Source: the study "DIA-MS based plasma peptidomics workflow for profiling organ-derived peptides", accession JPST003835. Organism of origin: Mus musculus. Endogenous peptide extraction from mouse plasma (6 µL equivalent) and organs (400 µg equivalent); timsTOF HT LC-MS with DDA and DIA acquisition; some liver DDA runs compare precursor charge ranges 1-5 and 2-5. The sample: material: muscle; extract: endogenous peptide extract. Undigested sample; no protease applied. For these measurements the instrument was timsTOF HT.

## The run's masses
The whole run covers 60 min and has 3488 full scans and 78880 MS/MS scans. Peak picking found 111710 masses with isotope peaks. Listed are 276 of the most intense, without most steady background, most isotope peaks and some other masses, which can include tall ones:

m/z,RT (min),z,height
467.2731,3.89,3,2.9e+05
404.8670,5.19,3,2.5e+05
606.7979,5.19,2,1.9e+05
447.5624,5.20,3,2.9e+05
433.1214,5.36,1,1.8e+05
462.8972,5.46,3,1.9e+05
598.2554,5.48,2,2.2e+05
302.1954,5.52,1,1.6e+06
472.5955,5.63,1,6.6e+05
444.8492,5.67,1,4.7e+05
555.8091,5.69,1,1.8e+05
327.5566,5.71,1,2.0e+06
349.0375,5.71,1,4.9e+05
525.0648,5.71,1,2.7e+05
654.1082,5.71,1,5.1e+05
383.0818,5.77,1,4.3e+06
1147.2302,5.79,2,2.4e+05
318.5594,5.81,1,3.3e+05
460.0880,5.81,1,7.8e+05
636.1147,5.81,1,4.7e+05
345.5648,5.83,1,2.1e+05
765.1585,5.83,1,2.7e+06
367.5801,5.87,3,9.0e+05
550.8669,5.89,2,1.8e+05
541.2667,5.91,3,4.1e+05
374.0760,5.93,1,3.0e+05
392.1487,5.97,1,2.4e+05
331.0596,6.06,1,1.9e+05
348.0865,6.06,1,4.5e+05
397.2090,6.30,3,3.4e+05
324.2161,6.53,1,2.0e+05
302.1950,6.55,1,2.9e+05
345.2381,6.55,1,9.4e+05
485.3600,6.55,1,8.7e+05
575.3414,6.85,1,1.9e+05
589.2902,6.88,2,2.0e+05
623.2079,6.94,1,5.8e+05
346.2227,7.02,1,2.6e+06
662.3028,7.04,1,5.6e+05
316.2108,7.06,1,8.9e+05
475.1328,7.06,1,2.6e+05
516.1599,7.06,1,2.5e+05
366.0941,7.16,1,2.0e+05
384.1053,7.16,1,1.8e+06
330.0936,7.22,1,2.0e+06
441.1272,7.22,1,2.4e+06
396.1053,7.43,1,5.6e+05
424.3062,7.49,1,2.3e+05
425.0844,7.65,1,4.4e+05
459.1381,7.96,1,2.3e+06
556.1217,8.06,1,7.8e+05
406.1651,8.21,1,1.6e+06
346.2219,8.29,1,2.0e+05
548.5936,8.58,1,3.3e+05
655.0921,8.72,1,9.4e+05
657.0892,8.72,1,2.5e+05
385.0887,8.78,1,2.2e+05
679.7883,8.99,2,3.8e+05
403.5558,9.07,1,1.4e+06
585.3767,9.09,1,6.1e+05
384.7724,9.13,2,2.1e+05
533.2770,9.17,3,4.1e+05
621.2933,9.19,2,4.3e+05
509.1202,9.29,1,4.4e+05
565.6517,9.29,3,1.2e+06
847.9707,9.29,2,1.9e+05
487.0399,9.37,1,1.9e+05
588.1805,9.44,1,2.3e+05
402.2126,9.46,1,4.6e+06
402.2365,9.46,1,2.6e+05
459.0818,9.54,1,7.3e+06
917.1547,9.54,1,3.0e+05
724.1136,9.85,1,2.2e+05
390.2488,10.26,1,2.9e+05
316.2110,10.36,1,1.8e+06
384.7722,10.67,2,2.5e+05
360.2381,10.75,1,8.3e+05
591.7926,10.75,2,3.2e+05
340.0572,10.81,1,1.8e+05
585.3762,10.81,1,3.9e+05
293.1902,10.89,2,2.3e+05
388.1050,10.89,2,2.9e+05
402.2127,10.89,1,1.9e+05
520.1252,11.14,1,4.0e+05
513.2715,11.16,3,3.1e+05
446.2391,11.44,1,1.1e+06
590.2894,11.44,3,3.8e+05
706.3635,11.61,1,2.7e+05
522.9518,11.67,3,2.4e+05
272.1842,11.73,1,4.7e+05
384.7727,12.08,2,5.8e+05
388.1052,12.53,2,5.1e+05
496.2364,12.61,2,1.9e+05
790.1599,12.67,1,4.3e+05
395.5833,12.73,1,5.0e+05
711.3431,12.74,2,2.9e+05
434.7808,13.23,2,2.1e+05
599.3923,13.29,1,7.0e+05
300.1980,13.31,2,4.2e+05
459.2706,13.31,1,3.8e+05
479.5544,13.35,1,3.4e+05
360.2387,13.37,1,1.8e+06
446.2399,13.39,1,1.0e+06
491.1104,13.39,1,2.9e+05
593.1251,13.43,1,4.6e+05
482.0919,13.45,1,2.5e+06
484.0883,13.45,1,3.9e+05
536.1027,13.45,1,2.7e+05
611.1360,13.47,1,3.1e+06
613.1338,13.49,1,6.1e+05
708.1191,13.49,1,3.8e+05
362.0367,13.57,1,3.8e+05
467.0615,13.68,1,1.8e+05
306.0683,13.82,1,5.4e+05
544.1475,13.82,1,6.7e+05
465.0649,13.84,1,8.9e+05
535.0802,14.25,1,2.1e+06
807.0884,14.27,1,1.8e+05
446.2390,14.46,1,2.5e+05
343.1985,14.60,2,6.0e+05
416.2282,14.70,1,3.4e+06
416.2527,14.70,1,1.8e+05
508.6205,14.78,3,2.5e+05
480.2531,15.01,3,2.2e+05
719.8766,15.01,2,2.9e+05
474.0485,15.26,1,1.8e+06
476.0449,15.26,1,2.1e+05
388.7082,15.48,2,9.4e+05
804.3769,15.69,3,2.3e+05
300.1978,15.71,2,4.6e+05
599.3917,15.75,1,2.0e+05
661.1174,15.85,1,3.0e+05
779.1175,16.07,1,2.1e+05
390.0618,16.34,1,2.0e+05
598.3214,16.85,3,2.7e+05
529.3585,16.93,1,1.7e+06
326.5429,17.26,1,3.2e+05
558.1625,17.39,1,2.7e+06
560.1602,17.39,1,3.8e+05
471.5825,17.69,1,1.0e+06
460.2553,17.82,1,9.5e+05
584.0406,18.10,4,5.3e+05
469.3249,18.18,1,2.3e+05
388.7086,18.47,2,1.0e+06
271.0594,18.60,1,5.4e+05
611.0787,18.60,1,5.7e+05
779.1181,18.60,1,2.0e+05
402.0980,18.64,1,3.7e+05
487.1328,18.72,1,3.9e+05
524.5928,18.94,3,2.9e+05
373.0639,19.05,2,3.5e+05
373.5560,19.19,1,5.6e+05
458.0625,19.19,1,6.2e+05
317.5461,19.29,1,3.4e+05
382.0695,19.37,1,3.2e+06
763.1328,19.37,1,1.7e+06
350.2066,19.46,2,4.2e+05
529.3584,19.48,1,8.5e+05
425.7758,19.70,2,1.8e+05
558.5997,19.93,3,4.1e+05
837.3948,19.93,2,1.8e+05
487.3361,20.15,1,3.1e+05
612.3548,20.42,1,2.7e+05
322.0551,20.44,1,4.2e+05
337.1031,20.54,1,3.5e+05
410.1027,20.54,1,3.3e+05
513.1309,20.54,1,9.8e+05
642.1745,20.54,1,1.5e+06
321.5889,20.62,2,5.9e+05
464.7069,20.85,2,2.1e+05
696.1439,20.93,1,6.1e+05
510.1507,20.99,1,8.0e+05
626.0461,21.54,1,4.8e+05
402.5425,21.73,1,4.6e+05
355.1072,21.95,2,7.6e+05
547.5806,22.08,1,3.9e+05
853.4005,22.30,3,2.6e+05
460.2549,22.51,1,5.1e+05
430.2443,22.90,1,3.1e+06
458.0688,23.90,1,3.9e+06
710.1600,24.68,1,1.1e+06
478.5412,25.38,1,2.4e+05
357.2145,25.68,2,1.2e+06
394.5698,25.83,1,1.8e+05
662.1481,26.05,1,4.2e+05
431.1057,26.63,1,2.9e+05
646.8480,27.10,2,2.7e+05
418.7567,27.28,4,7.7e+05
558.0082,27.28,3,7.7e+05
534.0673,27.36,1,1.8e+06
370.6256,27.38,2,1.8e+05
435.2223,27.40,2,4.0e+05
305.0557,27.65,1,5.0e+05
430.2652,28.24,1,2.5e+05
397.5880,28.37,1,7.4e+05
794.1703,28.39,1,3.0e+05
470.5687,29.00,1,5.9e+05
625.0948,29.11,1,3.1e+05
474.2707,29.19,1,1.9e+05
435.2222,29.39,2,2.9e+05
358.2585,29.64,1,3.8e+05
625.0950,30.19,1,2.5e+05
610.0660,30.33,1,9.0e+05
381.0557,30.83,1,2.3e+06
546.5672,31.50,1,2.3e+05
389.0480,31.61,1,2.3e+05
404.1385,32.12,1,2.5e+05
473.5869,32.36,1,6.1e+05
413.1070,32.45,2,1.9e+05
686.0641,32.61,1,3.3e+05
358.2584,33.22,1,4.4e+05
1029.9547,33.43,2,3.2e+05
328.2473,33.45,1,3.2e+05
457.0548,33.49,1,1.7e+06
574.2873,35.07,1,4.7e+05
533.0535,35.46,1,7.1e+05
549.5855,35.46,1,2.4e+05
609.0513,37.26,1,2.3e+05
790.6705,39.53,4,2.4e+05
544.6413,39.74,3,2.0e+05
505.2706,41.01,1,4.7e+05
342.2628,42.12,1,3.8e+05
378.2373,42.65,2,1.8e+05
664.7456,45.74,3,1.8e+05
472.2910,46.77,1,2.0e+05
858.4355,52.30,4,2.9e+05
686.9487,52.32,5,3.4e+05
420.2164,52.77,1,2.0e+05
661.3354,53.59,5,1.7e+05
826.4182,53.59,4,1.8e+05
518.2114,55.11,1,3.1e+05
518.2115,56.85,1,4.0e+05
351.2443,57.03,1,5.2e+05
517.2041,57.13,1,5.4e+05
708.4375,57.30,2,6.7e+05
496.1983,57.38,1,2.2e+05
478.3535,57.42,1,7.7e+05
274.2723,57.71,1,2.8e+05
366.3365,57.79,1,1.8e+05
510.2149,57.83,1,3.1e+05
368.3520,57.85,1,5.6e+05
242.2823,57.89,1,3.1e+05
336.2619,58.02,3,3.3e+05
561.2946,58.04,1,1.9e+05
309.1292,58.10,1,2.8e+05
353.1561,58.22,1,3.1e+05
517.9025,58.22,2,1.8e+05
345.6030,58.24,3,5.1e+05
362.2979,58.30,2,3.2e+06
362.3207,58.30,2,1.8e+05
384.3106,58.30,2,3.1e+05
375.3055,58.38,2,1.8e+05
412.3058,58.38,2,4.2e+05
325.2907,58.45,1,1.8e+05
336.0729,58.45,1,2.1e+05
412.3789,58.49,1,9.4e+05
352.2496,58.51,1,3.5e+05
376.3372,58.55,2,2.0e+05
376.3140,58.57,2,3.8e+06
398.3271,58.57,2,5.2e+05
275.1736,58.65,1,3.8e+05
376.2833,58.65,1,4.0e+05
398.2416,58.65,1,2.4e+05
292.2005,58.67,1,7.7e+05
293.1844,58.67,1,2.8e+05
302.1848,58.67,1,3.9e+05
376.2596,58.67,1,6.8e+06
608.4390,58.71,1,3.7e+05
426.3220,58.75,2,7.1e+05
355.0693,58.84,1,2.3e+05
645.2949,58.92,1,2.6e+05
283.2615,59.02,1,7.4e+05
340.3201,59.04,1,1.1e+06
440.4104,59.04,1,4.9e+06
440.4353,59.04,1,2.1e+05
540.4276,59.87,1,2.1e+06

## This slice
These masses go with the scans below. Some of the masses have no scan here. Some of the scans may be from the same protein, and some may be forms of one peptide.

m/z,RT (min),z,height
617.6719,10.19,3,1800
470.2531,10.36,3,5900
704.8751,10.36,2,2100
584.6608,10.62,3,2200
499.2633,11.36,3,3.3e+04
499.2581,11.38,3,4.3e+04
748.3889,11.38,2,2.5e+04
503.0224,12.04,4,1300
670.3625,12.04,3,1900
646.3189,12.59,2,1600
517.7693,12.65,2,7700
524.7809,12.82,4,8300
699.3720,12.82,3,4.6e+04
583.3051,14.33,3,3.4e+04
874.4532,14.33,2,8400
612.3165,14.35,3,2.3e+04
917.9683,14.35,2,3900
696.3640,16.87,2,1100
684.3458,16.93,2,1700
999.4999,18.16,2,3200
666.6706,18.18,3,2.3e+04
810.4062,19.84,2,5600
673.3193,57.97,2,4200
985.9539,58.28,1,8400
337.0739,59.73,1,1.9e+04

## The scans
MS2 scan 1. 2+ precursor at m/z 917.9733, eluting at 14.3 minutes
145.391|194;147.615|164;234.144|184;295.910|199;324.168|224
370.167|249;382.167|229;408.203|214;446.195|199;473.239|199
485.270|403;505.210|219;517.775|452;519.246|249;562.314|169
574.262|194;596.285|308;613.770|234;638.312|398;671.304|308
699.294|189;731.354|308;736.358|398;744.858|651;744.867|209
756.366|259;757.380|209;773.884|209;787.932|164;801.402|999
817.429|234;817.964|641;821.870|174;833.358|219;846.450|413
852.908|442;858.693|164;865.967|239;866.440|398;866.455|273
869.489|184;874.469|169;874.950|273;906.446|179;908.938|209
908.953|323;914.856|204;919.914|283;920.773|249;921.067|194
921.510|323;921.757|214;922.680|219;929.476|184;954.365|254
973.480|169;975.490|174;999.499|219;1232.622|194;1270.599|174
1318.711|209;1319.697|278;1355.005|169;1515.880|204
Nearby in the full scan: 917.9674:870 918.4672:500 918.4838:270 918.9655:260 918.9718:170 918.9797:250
Assigned peaks:
b9	801.402
b15²⁺	744.858
y9²⁺	517.775
b15-NH3²⁺	736.358
precursor-H2O²⁺	908.953
b5	370.167
y15²⁺	817.429
b11-NH3	999.499
y12	1318.711
b7	574.262
y2	234.144
b10	929.476
y8	906.446
y5	562.314
y17²⁺	874.469
Peptide candidates: {"SGGPAFGQVKSQESQIKS": "very high"}

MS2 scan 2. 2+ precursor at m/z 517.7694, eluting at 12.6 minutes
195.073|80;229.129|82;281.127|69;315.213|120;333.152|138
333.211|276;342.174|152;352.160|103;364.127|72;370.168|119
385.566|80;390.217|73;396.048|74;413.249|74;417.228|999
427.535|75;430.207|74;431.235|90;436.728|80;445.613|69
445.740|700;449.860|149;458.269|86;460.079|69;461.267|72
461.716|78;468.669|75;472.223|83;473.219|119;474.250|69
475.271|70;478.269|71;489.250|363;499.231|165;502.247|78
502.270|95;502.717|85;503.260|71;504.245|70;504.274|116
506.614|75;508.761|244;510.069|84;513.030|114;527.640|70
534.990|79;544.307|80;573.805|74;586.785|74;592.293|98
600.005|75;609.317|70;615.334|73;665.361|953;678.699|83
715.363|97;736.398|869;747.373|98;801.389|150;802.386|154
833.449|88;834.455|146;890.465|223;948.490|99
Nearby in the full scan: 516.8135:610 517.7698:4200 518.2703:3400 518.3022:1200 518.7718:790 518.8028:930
Compared with scan 1, this peptide measures about 800.41 Da lighter. The peaks in common include that scan's b5 and b9. Shifted by that mass, divided by the ion's charge: that scan's y15²⁺ to 417.228 (y8²⁺ here).
Assigned peaks:
y8²⁺	417.228
y6	665.361
y7	736.398
y9²⁺	445.740
y3	333.211
precursor-H2O²⁺	508.761
y9	890.465
b6-H2O	499.231
b9 M+1	802.386
a5	342.174
b9	801.389
internal-FGQ	333.152
b5	370.168
b5-H2O	352.160
y8	833.449
y9-H2O²⁺	436.728
internal-GQVK	413.249
y4	461.267
b4-H2O	281.127
y10²⁺	474.250
Peptide candidates: {"SGGPAFGQVKS": "very high"}

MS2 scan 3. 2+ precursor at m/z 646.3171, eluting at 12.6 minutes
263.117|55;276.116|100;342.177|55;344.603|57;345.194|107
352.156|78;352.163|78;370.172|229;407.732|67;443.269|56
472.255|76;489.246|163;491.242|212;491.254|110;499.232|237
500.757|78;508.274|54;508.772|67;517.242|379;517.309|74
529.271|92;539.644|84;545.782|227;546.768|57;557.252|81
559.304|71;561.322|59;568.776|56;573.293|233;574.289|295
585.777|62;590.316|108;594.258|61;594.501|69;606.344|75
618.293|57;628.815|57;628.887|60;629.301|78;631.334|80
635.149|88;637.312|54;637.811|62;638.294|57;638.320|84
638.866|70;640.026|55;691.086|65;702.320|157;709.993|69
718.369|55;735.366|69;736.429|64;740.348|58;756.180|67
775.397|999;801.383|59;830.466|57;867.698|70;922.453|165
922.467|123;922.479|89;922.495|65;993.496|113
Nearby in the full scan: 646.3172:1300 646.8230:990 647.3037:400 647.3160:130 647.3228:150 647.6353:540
Relative to scan 2, this peptide measures about 257.10 Da heavier. Recurring here: that scan's b5 and b9. Moved by the same mass, divided by the ion's charge: scan 2's y3 to 590.316 (y5 here), y4 to 718.369 (y6 here), y6 to 922.467 (y8 here), y7 to 993.496 (y9 here), y8²⁺ to 545.782 (y10²⁺ here).
Assigned peaks:
y7	775.397
b6	517.242
y11²⁺	574.289
b6-H2O	499.232
y5-NH3	573.293
b5	370.172
y10²⁺	545.782
y4	491.242
a6	489.246
b8	702.320
y8	922.467
y9	993.496
y5	590.316
y2	276.116
b5-H2O	352.163
precursor-NH3²⁺	637.811
b9	801.383
a5	342.177
y6	718.369
precursor-H2O²⁺	637.312
Peptide candidates: {"SGGPAFGQVKSQE": "very high"}

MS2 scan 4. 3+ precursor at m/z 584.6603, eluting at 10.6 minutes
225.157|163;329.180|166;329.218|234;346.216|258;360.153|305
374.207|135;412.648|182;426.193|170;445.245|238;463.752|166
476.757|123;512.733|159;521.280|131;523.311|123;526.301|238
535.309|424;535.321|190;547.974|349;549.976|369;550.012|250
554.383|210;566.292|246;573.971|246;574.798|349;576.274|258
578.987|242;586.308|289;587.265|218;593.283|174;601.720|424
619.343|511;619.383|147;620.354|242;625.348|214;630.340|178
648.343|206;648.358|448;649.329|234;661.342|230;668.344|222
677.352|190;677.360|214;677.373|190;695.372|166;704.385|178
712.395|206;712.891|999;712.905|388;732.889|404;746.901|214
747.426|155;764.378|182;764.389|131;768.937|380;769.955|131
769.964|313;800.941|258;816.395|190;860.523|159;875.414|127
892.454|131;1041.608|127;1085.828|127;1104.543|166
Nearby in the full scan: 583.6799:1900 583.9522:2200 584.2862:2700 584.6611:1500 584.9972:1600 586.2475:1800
Assigned peaks:
y6	619.343
y12²⁺	648.358
y14²⁺	768.937
internal-SSGQ	360.153
precursor-NH3³⁺	578.987
b5-H2O	526.301
internal-IKS	329.218
b14²⁺	746.901
y13²⁺	712.395
b3	329.180
y8	860.523
y7	747.426
b7	764.389
b8	892.454
b8-NH3	875.414
y10²⁺	523.311
Peptide candidates: {"SQIKSYGQLKSSGQLK": "very high"}

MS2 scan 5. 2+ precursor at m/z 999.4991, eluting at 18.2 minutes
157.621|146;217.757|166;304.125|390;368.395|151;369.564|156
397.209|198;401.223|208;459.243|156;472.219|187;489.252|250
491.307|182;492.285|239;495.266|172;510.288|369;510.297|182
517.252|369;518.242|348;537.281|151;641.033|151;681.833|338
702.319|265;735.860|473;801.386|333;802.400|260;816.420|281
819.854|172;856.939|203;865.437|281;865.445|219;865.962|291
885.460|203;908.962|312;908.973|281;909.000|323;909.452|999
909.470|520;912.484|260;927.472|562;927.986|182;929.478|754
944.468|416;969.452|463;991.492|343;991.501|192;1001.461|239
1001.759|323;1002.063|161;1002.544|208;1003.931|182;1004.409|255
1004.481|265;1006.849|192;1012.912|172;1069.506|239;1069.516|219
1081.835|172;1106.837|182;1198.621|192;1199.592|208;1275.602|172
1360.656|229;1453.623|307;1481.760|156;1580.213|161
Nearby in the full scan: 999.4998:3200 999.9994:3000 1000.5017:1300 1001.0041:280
Relative to scan 1, the neutral mass is about 163.05 Da heavier. The peaks in common include scan 1's b9 and b10. Shifted by that mass: scan 1's y8 to 1069.516 (y9 here), y12 to 1481.760 (y13 here).
Assigned peaks:
b10	929.478
y17²⁺	927.472
b15-H2O²⁺	735.860
y4	510.288
b9	801.386
b18²⁺	908.962
b8	702.319
y4-H2O	492.285
b14	1360.656
b17²⁺	865.445
y9	1069.516
b17-NH3²⁺	856.939
y3	397.209
y13	1481.760
Peptide candidates: {"SGGPAFGQVKSQESQIKSY": "very high"}

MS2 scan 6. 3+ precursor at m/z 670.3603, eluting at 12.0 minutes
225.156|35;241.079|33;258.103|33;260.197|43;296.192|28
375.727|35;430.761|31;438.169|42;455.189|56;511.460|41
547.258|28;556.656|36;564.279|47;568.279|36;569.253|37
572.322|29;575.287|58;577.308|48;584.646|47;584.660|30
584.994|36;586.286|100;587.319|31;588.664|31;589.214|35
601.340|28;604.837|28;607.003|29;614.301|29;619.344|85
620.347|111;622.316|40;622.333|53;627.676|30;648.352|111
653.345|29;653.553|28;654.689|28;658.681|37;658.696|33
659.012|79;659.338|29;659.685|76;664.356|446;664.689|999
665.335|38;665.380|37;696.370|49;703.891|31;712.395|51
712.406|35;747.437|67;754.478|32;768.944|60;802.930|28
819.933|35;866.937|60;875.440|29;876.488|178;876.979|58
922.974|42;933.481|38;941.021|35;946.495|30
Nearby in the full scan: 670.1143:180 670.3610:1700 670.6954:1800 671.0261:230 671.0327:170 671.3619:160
Against scan 4, the neutral mass is about 257.10 Da heavier. The peaks in common include that scan's y6, y7, y12²⁺, y13²⁺ and y14²⁺. Moved by the same mass, divided by the ion's charge: scan 4's b3 to 586.286 (b5 here), b14²⁺ to 875.440 (b16²⁺ here).
Assigned peaks:
precursor-NH3³⁺	664.689
precursor-H2O³⁺	664.356
y16²⁺	876.488
y12²⁺	648.352
b5	586.286
y6	619.344
y7	747.437
y14²⁺	768.944
b16-NH3²⁺	866.937
b10²⁺	575.287
b4-H2O	455.189
y13²⁺	712.395
b6-H2O	696.370
y2	260.197
b17-H2O²⁺	922.974
b5-NH3	569.253
b5-H2O	568.279
y16³⁺ M+1	584.994
y17²⁺	941.021
b2-NH3	241.079
y8²⁺	430.761
y13-NH3²⁺	703.891
y16³⁺	584.660
y17³⁺	627.676
b16²⁺	875.440
y6-H2O	601.340
y11²⁺	604.837
Peptide candidates: {"QESQIKSYGQLKSSGQLK": "very high"}

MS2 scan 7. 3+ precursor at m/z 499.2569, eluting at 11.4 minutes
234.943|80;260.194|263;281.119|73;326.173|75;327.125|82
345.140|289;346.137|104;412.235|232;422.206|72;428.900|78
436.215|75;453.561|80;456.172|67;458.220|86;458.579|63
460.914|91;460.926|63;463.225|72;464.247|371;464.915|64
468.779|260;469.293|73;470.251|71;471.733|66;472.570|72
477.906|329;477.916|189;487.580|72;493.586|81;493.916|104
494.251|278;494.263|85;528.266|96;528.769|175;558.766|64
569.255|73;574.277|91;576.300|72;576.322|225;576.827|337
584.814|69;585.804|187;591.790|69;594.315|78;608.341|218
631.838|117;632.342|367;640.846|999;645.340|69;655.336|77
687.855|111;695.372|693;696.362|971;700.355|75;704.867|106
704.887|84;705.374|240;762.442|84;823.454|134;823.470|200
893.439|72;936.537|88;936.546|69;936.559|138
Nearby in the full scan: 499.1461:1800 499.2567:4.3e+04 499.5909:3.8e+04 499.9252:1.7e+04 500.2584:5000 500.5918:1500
Assigned peaks:
y11²⁺	640.846
y12-NH3²⁺	696.362
y6	695.372
y11-NH3²⁺	632.342
b3	345.140
y2	260.194
y8²⁺	468.779
y7²⁺	412.235
y10²⁺	576.322
y5	608.341
y7	823.470
y11-H2O²⁺	631.838
y12²⁺	704.867
precursor-NH3³⁺ M+1	493.916
b3-H2O	327.125
precursor-NH3³⁺	493.586
b8-NH3²⁺	436.215
y12³⁺	470.251
y8	936.546
Peptide candidates: {"SQESQIKSYGQLK": "high"}

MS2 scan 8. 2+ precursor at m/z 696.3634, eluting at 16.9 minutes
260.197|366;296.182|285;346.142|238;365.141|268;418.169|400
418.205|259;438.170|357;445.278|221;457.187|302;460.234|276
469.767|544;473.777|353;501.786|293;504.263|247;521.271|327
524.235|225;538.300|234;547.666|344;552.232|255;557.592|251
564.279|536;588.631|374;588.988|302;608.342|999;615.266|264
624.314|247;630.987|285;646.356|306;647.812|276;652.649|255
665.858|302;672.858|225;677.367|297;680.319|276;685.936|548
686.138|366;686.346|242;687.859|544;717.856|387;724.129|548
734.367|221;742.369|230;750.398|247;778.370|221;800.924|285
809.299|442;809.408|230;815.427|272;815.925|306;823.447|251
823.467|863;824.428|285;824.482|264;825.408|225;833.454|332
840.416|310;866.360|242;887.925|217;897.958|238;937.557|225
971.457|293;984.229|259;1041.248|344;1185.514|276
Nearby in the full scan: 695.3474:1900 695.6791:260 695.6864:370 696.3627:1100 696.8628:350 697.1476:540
Compared with scan 7, this peptide measures about 104.04 Da lighter. Shared peaks include that scan's y2, y5 and y7.
Assigned peaks:
y5	608.342
y7	823.467
precursor-NH3²⁺	687.859
y2	260.197
b4-H2O	438.170
y6-H2O	677.367
b6-NH3	680.319
b5-NH3	552.232
y4	445.278
Peptide candidates: {"[Gln->pyro-Glu]-QESQIKSYGQLK": "high"}

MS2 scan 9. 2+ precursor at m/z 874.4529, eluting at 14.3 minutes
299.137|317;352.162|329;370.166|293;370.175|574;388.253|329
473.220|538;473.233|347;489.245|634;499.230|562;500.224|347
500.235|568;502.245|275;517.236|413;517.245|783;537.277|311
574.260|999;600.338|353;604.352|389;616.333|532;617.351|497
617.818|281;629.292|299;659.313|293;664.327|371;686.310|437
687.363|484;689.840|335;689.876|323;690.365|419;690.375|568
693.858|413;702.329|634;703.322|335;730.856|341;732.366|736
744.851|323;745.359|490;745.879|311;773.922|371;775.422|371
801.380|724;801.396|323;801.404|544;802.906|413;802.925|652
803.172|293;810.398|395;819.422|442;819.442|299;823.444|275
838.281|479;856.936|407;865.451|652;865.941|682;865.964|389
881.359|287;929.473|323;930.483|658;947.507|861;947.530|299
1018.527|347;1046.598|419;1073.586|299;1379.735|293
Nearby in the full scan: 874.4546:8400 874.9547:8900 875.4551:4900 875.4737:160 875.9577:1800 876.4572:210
Against scan 1, the neutral mass is about 87.04 Da lighter. Recurring here: that scan's b5, b7, b9, b10 and b15²⁺. Moved by the same mass, divided by the ion's charge: scan 1's y8 to 819.422 (y7 here), y15²⁺ to 773.922 (y14²⁺ here).
Assigned peaks:
b7	574.260
y8	947.507
precursor-NH3²⁺	865.941
y8-NH3	930.483
precursor-H2O²⁺	865.451
a6	489.245
b8	702.329
b5	370.175
b6-H2O	499.230
y7-H2O	801.404
y11²⁺	616.333
b15²⁺ M+1	745.359
y7	819.422
y9	1046.598
b6	517.236
y14²⁺	773.922
internal-KSQE	473.233
b5-H2O	352.162
y3	388.253
y12²⁺	689.876
b15²⁺	744.851
b9	801.396
b10	929.473
b4	299.137
Peptide candidates: {"SGGPAFGQVKSQESQIK": "very high"}

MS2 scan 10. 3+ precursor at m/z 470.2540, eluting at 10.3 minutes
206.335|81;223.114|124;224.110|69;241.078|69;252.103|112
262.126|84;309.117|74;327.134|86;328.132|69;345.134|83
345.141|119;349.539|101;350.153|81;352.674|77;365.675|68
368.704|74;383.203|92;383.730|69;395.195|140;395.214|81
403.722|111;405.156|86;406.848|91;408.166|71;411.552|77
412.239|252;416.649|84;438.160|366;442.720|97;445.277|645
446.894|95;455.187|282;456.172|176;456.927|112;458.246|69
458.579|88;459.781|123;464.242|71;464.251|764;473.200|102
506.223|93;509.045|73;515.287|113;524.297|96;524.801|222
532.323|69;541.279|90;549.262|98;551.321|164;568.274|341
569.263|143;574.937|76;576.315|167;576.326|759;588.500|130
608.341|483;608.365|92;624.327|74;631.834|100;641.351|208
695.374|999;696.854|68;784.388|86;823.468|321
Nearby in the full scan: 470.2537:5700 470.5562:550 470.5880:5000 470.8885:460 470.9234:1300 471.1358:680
Compared with scan 8, this peptide measures about 17.03 Da heavier. Recurring here: scan 8's y4, y5 and y7.
Assigned peaks:
y6	695.374
precursor-H2O³⁺	464.251
y10²⁺	576.326
y4	445.277
y5	608.341
b5-H2O	568.274
y7	823.468
b4-H2O	455.187
y7²⁺	412.239
b4-NH3	456.172
b5-NH3	569.263
b3	345.141
y7-NH3²⁺	403.722
b4	473.200
y9-NH3²⁺	524.297
b3-H2O	327.134
b7-NH3	784.388
Peptide candidates: {"QESQIKSYGQLK": "very high"}

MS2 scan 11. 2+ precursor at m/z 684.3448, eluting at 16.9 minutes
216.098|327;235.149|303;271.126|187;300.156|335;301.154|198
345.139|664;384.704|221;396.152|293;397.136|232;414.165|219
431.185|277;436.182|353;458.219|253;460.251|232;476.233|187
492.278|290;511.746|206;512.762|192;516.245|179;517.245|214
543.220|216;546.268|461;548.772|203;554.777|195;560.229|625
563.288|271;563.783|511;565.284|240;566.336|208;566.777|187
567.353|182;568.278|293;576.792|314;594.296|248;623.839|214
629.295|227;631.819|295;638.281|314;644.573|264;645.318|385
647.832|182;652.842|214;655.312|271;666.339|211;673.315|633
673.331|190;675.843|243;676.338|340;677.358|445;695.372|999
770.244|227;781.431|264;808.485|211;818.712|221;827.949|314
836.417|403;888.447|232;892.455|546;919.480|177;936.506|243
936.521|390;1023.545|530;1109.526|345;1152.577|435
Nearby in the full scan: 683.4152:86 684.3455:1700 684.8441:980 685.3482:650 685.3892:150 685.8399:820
Assigned peaks:
y6	695.372
b3	345.139
b6	673.315
b5	560.229
y9	1023.545
y6-H2O	677.358
y10	1152.577
y8	936.521
a6	645.318
internal-SYGQ	436.182
y3-NH3	300.156
b2	216.098
y10²⁺	576.792
y11-H2O²⁺	631.819
y10-NH3²⁺	568.278
internal-IKSY	492.278
b6-H2O	655.312
precursor-NH3²⁺	675.843
y8-NH3²⁺	460.251
b8	888.447
b4-H2O	414.165
b9-H2O²⁺	517.245
b10²⁺	554.777
y8-NH3	919.480
Peptide candidates: {"SQESQIKSYGQL": "very high"}

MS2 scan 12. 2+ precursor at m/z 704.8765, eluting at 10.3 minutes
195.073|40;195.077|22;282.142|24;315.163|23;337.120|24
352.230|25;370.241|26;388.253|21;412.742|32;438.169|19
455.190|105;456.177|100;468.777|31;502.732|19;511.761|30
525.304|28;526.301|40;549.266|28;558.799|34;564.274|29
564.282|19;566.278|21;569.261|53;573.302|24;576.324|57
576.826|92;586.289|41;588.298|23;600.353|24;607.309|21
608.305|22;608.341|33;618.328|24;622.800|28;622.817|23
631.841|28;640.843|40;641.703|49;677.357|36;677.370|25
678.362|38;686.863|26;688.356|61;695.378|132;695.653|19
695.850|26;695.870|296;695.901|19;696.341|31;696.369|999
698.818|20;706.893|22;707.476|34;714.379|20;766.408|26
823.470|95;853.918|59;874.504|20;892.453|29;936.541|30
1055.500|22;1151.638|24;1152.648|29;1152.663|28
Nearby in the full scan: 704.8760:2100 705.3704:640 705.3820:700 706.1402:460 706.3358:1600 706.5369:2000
The same neutral mass as scan 10, in a different charge state and at about the same time. Shared peaks include scan 10's y5, y6, y7 and y10²⁺.
Assigned peaks:
precursor-NH3²⁺	696.369
precursor-H2O²⁺	695.870
y6	695.378
b4-H2O	455.190
b4-NH3	456.177
y7	823.470
y10²⁺	576.324
b5-NH3	569.261
b5	586.289
y11²⁺	640.843
y6-H2O	677.357
y5	608.341
y8²⁺	468.777
y8	936.541
y10 M+1	1152.648
y11-H2O²⁺	631.841
y10	1151.638
b11-H2O²⁺	622.817
b10-H2O²⁺	566.278
y3	388.253
b6	714.379
b9-NH3²⁺	502.732
Peptide candidates: {"QESQIKSYGQLK": "very high"}

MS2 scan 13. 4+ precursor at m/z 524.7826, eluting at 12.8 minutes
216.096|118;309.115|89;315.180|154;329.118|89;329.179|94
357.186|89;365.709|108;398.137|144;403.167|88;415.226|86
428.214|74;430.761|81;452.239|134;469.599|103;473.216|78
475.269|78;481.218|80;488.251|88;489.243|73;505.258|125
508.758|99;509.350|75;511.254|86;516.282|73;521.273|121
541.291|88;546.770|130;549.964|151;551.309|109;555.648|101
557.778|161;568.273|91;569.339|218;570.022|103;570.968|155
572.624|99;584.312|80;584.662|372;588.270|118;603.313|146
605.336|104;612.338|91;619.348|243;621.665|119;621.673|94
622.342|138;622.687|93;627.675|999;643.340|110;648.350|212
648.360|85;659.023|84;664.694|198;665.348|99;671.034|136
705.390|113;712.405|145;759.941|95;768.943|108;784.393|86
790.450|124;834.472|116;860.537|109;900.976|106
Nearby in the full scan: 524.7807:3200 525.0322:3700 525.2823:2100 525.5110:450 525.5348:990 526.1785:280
Against scan 6, the neutral mass is about 87.04 Da heavier. The peaks in common include that scan's y6, y8²⁺, y12²⁺, y13²⁺, y14²⁺, y16³⁺ and y17³⁺.
Assigned peaks:
y17³⁺	627.675
y16³⁺	584.662
y6	619.348
y12²⁺	648.350
y13²⁺	712.405
b2	216.096
y7-NH3²⁺	365.709
y14²⁺	768.943
y15³⁺	555.648
y14-H2O²⁺	759.941
b7-NH3	784.393
y8²⁺	430.761
y13³⁺	475.269
Peptide candidates: {"SQESQIKSYGQLKSSGQLK": "high"}

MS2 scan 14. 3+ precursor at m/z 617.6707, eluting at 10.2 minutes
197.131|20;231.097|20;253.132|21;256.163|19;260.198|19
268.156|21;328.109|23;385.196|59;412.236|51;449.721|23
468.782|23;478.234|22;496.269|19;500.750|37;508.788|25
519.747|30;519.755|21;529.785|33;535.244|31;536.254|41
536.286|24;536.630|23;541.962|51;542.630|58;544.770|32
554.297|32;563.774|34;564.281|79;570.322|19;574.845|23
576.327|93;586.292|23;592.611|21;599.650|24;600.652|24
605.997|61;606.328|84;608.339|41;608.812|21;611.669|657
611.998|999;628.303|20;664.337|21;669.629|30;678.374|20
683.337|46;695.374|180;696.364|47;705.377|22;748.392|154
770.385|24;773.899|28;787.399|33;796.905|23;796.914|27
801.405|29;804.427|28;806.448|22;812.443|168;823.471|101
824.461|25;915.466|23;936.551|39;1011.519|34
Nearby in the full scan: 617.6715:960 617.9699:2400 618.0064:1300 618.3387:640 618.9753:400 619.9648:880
Compared with scan 7, this peptide measures about 355.24 Da heavier. Shared peaks include that scan's y2, y5, y6, y7, y7²⁺, y8, y8²⁺ and y10²⁺.
Assigned peaks:
precursor-NH3³⁺	611.998
precursor-H2O³⁺	611.669
y6	695.374
y14²⁺	812.443
y13²⁺	748.392
y7	823.471
y10²⁺	576.327
b7-H2O²⁺	385.196
y7²⁺	412.236
y14³⁺	541.962
y12-NH3²⁺	696.364
b6-NH3	683.337
y5	608.339
y8	936.551
b9-NH3	1011.519
b7	787.399
b5-NH3	554.297
b8-NH3²⁺	449.721
y8²⁺	468.782
b8	915.466
y7-NH3	806.448
y2	260.198
Peptide candidates: {"QVKSQESQIKSYGQLK": "very high"}

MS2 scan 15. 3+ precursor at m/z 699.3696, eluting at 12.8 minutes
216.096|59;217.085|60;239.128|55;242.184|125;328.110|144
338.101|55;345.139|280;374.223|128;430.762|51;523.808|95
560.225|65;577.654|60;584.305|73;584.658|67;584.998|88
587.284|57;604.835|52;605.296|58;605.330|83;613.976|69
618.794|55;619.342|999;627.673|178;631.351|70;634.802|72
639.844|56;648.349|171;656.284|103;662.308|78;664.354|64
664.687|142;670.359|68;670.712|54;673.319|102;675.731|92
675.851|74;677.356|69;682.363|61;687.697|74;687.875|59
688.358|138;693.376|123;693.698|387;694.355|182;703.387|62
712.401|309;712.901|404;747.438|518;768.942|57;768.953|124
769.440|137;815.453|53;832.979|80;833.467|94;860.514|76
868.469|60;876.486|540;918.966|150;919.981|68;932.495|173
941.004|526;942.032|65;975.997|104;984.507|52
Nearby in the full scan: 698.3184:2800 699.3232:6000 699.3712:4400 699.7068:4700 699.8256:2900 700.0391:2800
Same neutral mass as scan 13, in a different charge state and at about the same time. The peaks in common include scan 13's b2, y6, y8²⁺, y12²⁺, y13²⁺, y14²⁺, y16³⁺ and y17³⁺.
Assigned peaks:
y6	619.342
y16²⁺	876.486
y17²⁺	941.004
y7	747.438
y13²⁺ M+1	712.901
precursor-NH3³⁺	693.698
y13²⁺	712.401
b3	345.139
y17³⁺	627.673
y17-NH3²⁺	932.495
y12²⁺	648.349
b17²⁺	918.966
b3-NH3	328.110
y7²⁺	374.223
y2-H2O	242.184
precursor-H2O³⁺	693.376
b6-NH3	656.284
b6	673.319
y15²⁺	832.979
y8	860.514
y18³⁺	670.359
y16³⁺	584.658
b5	560.225
y13-H2O²⁺	703.387
b2	216.096
y14²⁺	768.942
y12-NH3²⁺	639.844
b11²⁺	618.794
y11²⁺	604.835
y8²⁺	430.762
Peptide candidates: {"SQESQIKSYGQLKSSGQLK": "very high"}

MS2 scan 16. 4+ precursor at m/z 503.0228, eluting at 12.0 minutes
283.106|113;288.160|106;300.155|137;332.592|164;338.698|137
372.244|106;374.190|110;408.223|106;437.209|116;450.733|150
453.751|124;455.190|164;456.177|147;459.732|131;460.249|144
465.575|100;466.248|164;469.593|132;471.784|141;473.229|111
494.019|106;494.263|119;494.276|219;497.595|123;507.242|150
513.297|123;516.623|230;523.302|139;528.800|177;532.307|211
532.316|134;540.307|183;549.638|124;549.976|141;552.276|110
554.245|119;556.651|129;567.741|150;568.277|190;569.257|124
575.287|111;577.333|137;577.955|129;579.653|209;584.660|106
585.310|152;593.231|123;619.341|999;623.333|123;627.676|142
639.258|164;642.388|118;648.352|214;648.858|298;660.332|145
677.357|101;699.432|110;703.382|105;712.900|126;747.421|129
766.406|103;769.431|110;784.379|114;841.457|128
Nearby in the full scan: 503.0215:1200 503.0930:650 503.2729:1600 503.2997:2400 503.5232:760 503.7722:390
Same neutral mass as scan 6, at another charge and at about the same time. The peaks in common include scan 6's b10²⁺, y6, y12²⁺, y16³⁺ and y17³⁺.
Assigned peaks:
y6	619.341
y12²⁺ M+1	648.858
y12²⁺	648.352
y5	532.307
b5-H2O	568.277
b4-H2O	455.190
b4-NH3	456.177
y17³⁺	627.676
y10²⁺	523.302
b5-NH3	569.257
b7-NH3	784.379
b10²⁺	575.287
y16³⁺	584.660
Peptide candidates: {"QESQIKSYGQLKSSGQLK": "high"}

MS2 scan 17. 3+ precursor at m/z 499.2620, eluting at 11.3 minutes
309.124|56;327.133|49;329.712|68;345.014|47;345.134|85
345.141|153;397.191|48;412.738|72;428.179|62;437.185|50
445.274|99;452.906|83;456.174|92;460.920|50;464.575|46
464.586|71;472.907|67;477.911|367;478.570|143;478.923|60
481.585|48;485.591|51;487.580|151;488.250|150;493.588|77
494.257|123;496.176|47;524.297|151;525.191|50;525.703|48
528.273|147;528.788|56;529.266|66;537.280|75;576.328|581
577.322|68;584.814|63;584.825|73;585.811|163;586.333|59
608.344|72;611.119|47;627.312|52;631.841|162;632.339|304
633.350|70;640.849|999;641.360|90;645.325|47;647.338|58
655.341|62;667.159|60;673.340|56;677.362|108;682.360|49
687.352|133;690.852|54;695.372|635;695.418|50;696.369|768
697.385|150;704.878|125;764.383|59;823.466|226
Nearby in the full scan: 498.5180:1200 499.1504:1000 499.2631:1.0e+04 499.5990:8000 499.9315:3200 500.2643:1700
The same precursor as scan 7 and at about the same time. The peaks in common include scan 7's b3, y5, y6, y7, y10²⁺, y11²⁺ and y12²⁺.
Assigned peaks:
y11²⁺	640.849
y12-NH3²⁺	696.369
y6	695.372
y10²⁺	576.328
y11-NH3²⁺	632.339
y7	823.466
y11-H2O²⁺	631.841
b3	345.141
y9-NH3²⁺	524.297
y12²⁺	704.878
y6-H2O	677.362
y4	445.274
precursor-NH3³⁺	493.588
y5	608.344
b3-H2O	327.133
Peptide candidates: {"SQESQIKSYGQLK": "very high"}

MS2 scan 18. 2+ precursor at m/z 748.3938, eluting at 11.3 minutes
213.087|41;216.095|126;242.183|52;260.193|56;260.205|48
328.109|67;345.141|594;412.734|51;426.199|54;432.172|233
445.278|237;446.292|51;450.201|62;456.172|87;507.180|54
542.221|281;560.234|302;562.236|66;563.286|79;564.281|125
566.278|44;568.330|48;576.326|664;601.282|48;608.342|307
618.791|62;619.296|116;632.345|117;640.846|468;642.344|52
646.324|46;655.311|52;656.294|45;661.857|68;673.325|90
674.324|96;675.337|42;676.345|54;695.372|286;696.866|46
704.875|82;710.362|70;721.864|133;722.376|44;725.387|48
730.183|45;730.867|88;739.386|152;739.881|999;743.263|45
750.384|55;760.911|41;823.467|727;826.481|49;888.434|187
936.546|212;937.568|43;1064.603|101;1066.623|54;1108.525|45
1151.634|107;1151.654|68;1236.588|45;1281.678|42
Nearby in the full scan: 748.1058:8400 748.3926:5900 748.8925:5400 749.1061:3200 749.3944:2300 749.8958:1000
The same neutral mass as scan 17, in a different charge state and at about the same time. The peaks in common include that scan's b3, y4, y5, y6, y7, y10²⁺, y11²⁺ and y12²⁺.
Assigned peaks:
precursor-NH3²⁺	739.881
y7	823.467
y10²⁺	576.326
b3	345.141
y11²⁺	640.846
y5	608.342
b5	560.234
y6	695.372
b5-H2O	542.221
y4	445.278
b4	432.172
y8	936.546
b8	888.434
precursor-H2O²⁺	739.386
b2	216.095
y11-NH3²⁺	632.345
y10	1151.634
y9	1064.603
b6	673.325
y12²⁺	704.875
b3-NH3	328.109
b11²⁺	618.791
y2	260.193
b6-H2O	655.311
b6-NH3	656.294
b10	1108.525
b11	1236.588
b12²⁺	675.337
Peptide candidates: {"SQESQIKSYGQLK": "very high"}

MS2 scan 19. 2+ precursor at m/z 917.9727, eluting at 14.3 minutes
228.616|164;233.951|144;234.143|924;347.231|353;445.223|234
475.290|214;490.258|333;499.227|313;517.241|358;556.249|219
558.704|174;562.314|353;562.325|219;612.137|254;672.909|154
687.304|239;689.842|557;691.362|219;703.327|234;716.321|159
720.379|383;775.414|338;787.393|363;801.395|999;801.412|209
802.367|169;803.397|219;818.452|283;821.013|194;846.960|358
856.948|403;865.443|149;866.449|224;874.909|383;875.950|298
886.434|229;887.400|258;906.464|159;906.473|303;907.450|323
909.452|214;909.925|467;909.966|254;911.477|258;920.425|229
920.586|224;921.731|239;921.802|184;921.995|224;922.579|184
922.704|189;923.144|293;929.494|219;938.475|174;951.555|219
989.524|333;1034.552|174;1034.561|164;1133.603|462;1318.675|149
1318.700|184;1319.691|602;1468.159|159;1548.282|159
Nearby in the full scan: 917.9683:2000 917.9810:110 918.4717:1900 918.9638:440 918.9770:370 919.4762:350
The same precursor as scan 1 and at about the same time. Shared peaks include scan 1's b9, b10, y2, y5, y8 and y12.
Assigned peaks:
b9	801.395
y2	234.143
y10	1133.603
b17-NH3²⁺	856.948
b6	517.241
y3	347.231
b6-H2O	499.227
b10-H2O	911.477
b7-H2O	556.249
y5	562.325
y6	691.362
b10	929.494
y4	475.290
precursor-NH3²⁺	909.452
y7-H2O	801.412
y12	1318.700
y9	1034.552
y8	906.464
b17²⁺	865.443
Peptide candidates: {"SGGPAFGQVKSQESQIKS": "very high"}

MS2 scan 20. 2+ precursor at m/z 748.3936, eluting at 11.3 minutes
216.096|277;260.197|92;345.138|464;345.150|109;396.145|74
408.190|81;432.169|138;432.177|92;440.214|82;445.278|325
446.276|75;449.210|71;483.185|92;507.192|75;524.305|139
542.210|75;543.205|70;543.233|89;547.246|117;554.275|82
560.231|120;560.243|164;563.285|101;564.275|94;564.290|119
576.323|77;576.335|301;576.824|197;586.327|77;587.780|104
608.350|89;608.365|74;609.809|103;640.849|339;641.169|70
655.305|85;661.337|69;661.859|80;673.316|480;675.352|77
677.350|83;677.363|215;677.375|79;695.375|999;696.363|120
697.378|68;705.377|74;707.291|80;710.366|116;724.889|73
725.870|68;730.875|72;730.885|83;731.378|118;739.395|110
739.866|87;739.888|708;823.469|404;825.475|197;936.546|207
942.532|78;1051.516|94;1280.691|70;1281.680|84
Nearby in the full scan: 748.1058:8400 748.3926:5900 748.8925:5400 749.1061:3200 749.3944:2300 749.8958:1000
Same precursor as scan 18 and at about the same time. The peaks in common include that scan's y2, y4, y5, y6, y7, y8, y10²⁺ and y11²⁺.
Assigned peaks:
y6	695.375
precursor-NH3²⁺	739.888
b6	673.316
b3	345.138
y7	823.469
y11²⁺	640.849
y4	445.278
b2	216.096
y6-H2O	677.363
y8	936.546
y9-NH3²⁺	524.305
b4	432.169
b5	560.231
y12-NH3²⁺	696.363
precursor-H2O²⁺	739.395
b9	1051.516
y2	260.197
y5	608.350
b6-H2O	655.305
y10²⁺	576.323
b12²⁺	675.352
b5-H2O	542.210
b5-NH3	543.205
y11	1280.691
Peptide candidates: {"SQESQIKSYGQLK": "very high"}

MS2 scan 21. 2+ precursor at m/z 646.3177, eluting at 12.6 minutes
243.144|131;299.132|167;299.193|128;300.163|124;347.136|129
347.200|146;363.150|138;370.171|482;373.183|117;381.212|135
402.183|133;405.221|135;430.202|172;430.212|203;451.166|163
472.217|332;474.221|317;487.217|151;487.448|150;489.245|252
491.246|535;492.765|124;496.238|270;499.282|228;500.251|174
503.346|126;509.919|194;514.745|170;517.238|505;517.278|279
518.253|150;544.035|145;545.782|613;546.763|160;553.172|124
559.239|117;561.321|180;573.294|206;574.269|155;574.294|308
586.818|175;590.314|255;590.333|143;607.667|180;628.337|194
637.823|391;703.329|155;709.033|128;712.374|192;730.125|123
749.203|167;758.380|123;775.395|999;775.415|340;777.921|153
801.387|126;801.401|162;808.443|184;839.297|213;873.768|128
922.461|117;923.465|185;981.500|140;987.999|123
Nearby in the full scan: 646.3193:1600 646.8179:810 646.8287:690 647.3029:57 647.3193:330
Same precursor as scan 3 and at about the same time. Recurring here: scan 3's b6, b9, y4, y5, y7, y8, y10²⁺ and y11²⁺.
Assigned peaks:
y7	775.395
y10²⁺	545.782
y4	491.246
b6	517.238
b5	370.171
y4-NH3	474.221
y11²⁺	574.294
y5	590.314
a6	489.245
y5-NH3	573.294
b11-NH3²⁺	500.251
b4	299.132
b7	574.269
y3	363.150
b9	801.387
y8	922.461
Peptide candidates: {"SGGPAFGQVKSQE": "very high"}

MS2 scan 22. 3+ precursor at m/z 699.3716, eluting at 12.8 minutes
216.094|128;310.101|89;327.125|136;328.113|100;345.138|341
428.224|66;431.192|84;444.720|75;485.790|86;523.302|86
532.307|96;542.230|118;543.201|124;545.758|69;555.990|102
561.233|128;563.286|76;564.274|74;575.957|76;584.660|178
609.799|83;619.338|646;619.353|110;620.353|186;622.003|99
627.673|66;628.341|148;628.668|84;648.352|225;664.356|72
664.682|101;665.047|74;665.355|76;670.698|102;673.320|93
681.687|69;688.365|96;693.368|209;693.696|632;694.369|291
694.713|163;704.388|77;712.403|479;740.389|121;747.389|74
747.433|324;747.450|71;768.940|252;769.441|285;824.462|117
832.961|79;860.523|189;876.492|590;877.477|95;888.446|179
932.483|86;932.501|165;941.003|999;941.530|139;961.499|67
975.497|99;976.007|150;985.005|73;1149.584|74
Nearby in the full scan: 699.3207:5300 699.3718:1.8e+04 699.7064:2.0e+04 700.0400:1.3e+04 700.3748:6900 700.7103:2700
The same precursor as scan 15 and at about the same time. Shared peaks include that scan's y12²⁺, y13²⁺, y14²⁺, y15²⁺, y16²⁺, y16³⁺, y17²⁺ and y17³⁺.
Assigned peaks:
y17²⁺	941.003
y6	619.338
precursor-NH3³⁺	693.696
y16²⁺	876.492
y13²⁺	712.403
b3	345.138
y7	747.433
y14²⁺ M+1	769.441
y14²⁺	768.940
y12²⁺	648.352
precursor-H2O³⁺	693.368
y8	860.523
b8	888.446
y16³⁺	584.660
y17-NH3²⁺	932.501
b18²⁺ M+1	976.007
b3-H2O	327.125
b2	216.094
b5-NH3	543.201
b5-H2O	542.230
y15-NH3²⁺	824.462
b3-NH3	328.113
b18²⁺	975.497
y5	532.307
b6	673.320
y9-H2O²⁺	485.790
y10²⁺	523.302
b11-H2O²⁺	609.799
y15²⁺	832.961
b8²⁺	444.720
b10-H2O²⁺	545.758
y17³⁺	627.673
Peptide candidates: {"SQESQIKSYGQLKSSGQLK": "very high"}

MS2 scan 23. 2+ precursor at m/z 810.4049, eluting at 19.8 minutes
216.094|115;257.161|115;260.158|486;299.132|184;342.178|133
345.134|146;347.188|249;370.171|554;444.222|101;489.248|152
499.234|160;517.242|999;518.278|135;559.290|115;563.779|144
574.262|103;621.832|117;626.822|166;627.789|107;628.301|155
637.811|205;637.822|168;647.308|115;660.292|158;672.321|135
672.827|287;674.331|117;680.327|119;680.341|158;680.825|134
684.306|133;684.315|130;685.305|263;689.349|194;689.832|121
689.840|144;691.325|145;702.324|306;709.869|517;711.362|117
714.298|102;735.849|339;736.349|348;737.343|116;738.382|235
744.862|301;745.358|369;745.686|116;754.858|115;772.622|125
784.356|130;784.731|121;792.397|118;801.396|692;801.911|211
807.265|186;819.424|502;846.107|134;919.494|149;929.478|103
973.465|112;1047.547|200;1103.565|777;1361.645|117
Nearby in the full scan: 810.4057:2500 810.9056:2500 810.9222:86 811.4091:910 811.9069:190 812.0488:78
Relative to scan 9, this peptide measures about 128.10 Da lighter. Shared peaks include that scan's b4, b5, b6, b7, b8, b9, b10 and b15²⁺. Shifted by that mass, divided by the ion's charge: scan 9's y3 to 260.158 (y2 here), y7 to 691.325 (y6 here), y8 to 819.424 (y7 here), y14²⁺ to 709.869 (y13²⁺ here).
Assigned peaks:
b6	517.242
y10	1103.565
b9	801.396
b5	370.171
y13²⁺	709.869
y7	819.424
y2	260.158
b15²⁺ M+1	745.358
b15-NH3²⁺	736.349
b15-H2O²⁺	735.849
b8	702.324
b15²⁺	744.862
b8-NH3	685.305
y3	347.188
y14²⁺	738.382
b4	299.132
b6-H2O	499.234
b13-H2O²⁺	628.301
a6	489.248
y6	691.325
b12-H2O²⁺	563.779
b14-NH3²⁺	672.321
b14²⁺	680.825
a5	342.178
b8-H2O	684.306
b9-NH3	784.356
b7	574.262
b10	929.478
Peptide candidates: {"SGGPAFGQVKSQESQI": "very high"}

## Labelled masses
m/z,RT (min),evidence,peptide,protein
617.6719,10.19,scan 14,QVKSQESQIKSYGQLK,Semg1
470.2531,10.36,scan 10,QESQIKSYGQLK,Semg1
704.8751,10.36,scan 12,QESQIKSYGQLK,Semg1
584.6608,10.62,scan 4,SQIKSYGQLKSSGQLK,Semg1
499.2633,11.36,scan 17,SQESQIKSYGQLK,Semg1
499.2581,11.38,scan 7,SQESQIKSYGQLK,Semg1
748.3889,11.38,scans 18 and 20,SQESQIKSYGQLK,Semg1
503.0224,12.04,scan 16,QESQIKSYGQLKSSGQLK,Semg1
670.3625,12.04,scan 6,QESQIKSYGQLKSSGQLK,Semg1
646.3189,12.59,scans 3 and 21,SGGPAFGQVKSQE,Semg1
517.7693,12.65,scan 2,SGGPAFGQVKS,Semg1
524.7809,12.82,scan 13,SQESQIKSYGQLKSSGQLK,Semg1
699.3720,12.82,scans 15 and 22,SQESQIKSYGQLKSSGQLK,Semg1
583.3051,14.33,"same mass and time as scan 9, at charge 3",SGGPAFGQVKSQESQIK,Semg1
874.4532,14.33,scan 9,SGGPAFGQVKSQESQIK,Semg1
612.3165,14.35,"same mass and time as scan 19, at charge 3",SGGPAFGQVKSQESQIKS,Semg1
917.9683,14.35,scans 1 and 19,SGGPAFGQVKSQESQIKS,Semg1
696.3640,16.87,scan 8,[Gln->pyro-Glu]-QESQIKSYGQLK,Semg1
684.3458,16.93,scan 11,SQESQIKSYGQL,Semg1
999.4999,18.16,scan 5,SGGPAFGQVKSQESQIKSY,Semg1
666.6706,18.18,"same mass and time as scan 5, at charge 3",SGGPAFGQVKSQESQIKSY,Semg1
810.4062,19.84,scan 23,SGGPAFGQVKSQESQI,Semg1
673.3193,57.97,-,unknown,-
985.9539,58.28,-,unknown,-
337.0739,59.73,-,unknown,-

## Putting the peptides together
- Scans 1, 2, 3, 4, 5, 6, 7, 8, 9, 10, 11, 12, 13, 14, 15, 16, 17, 18, 19, 20, 21, 22 and 23: 13 peptides of Svs2 protein (Semg1, Q3B802). These scans cover residues 155-183 of its 409 residues.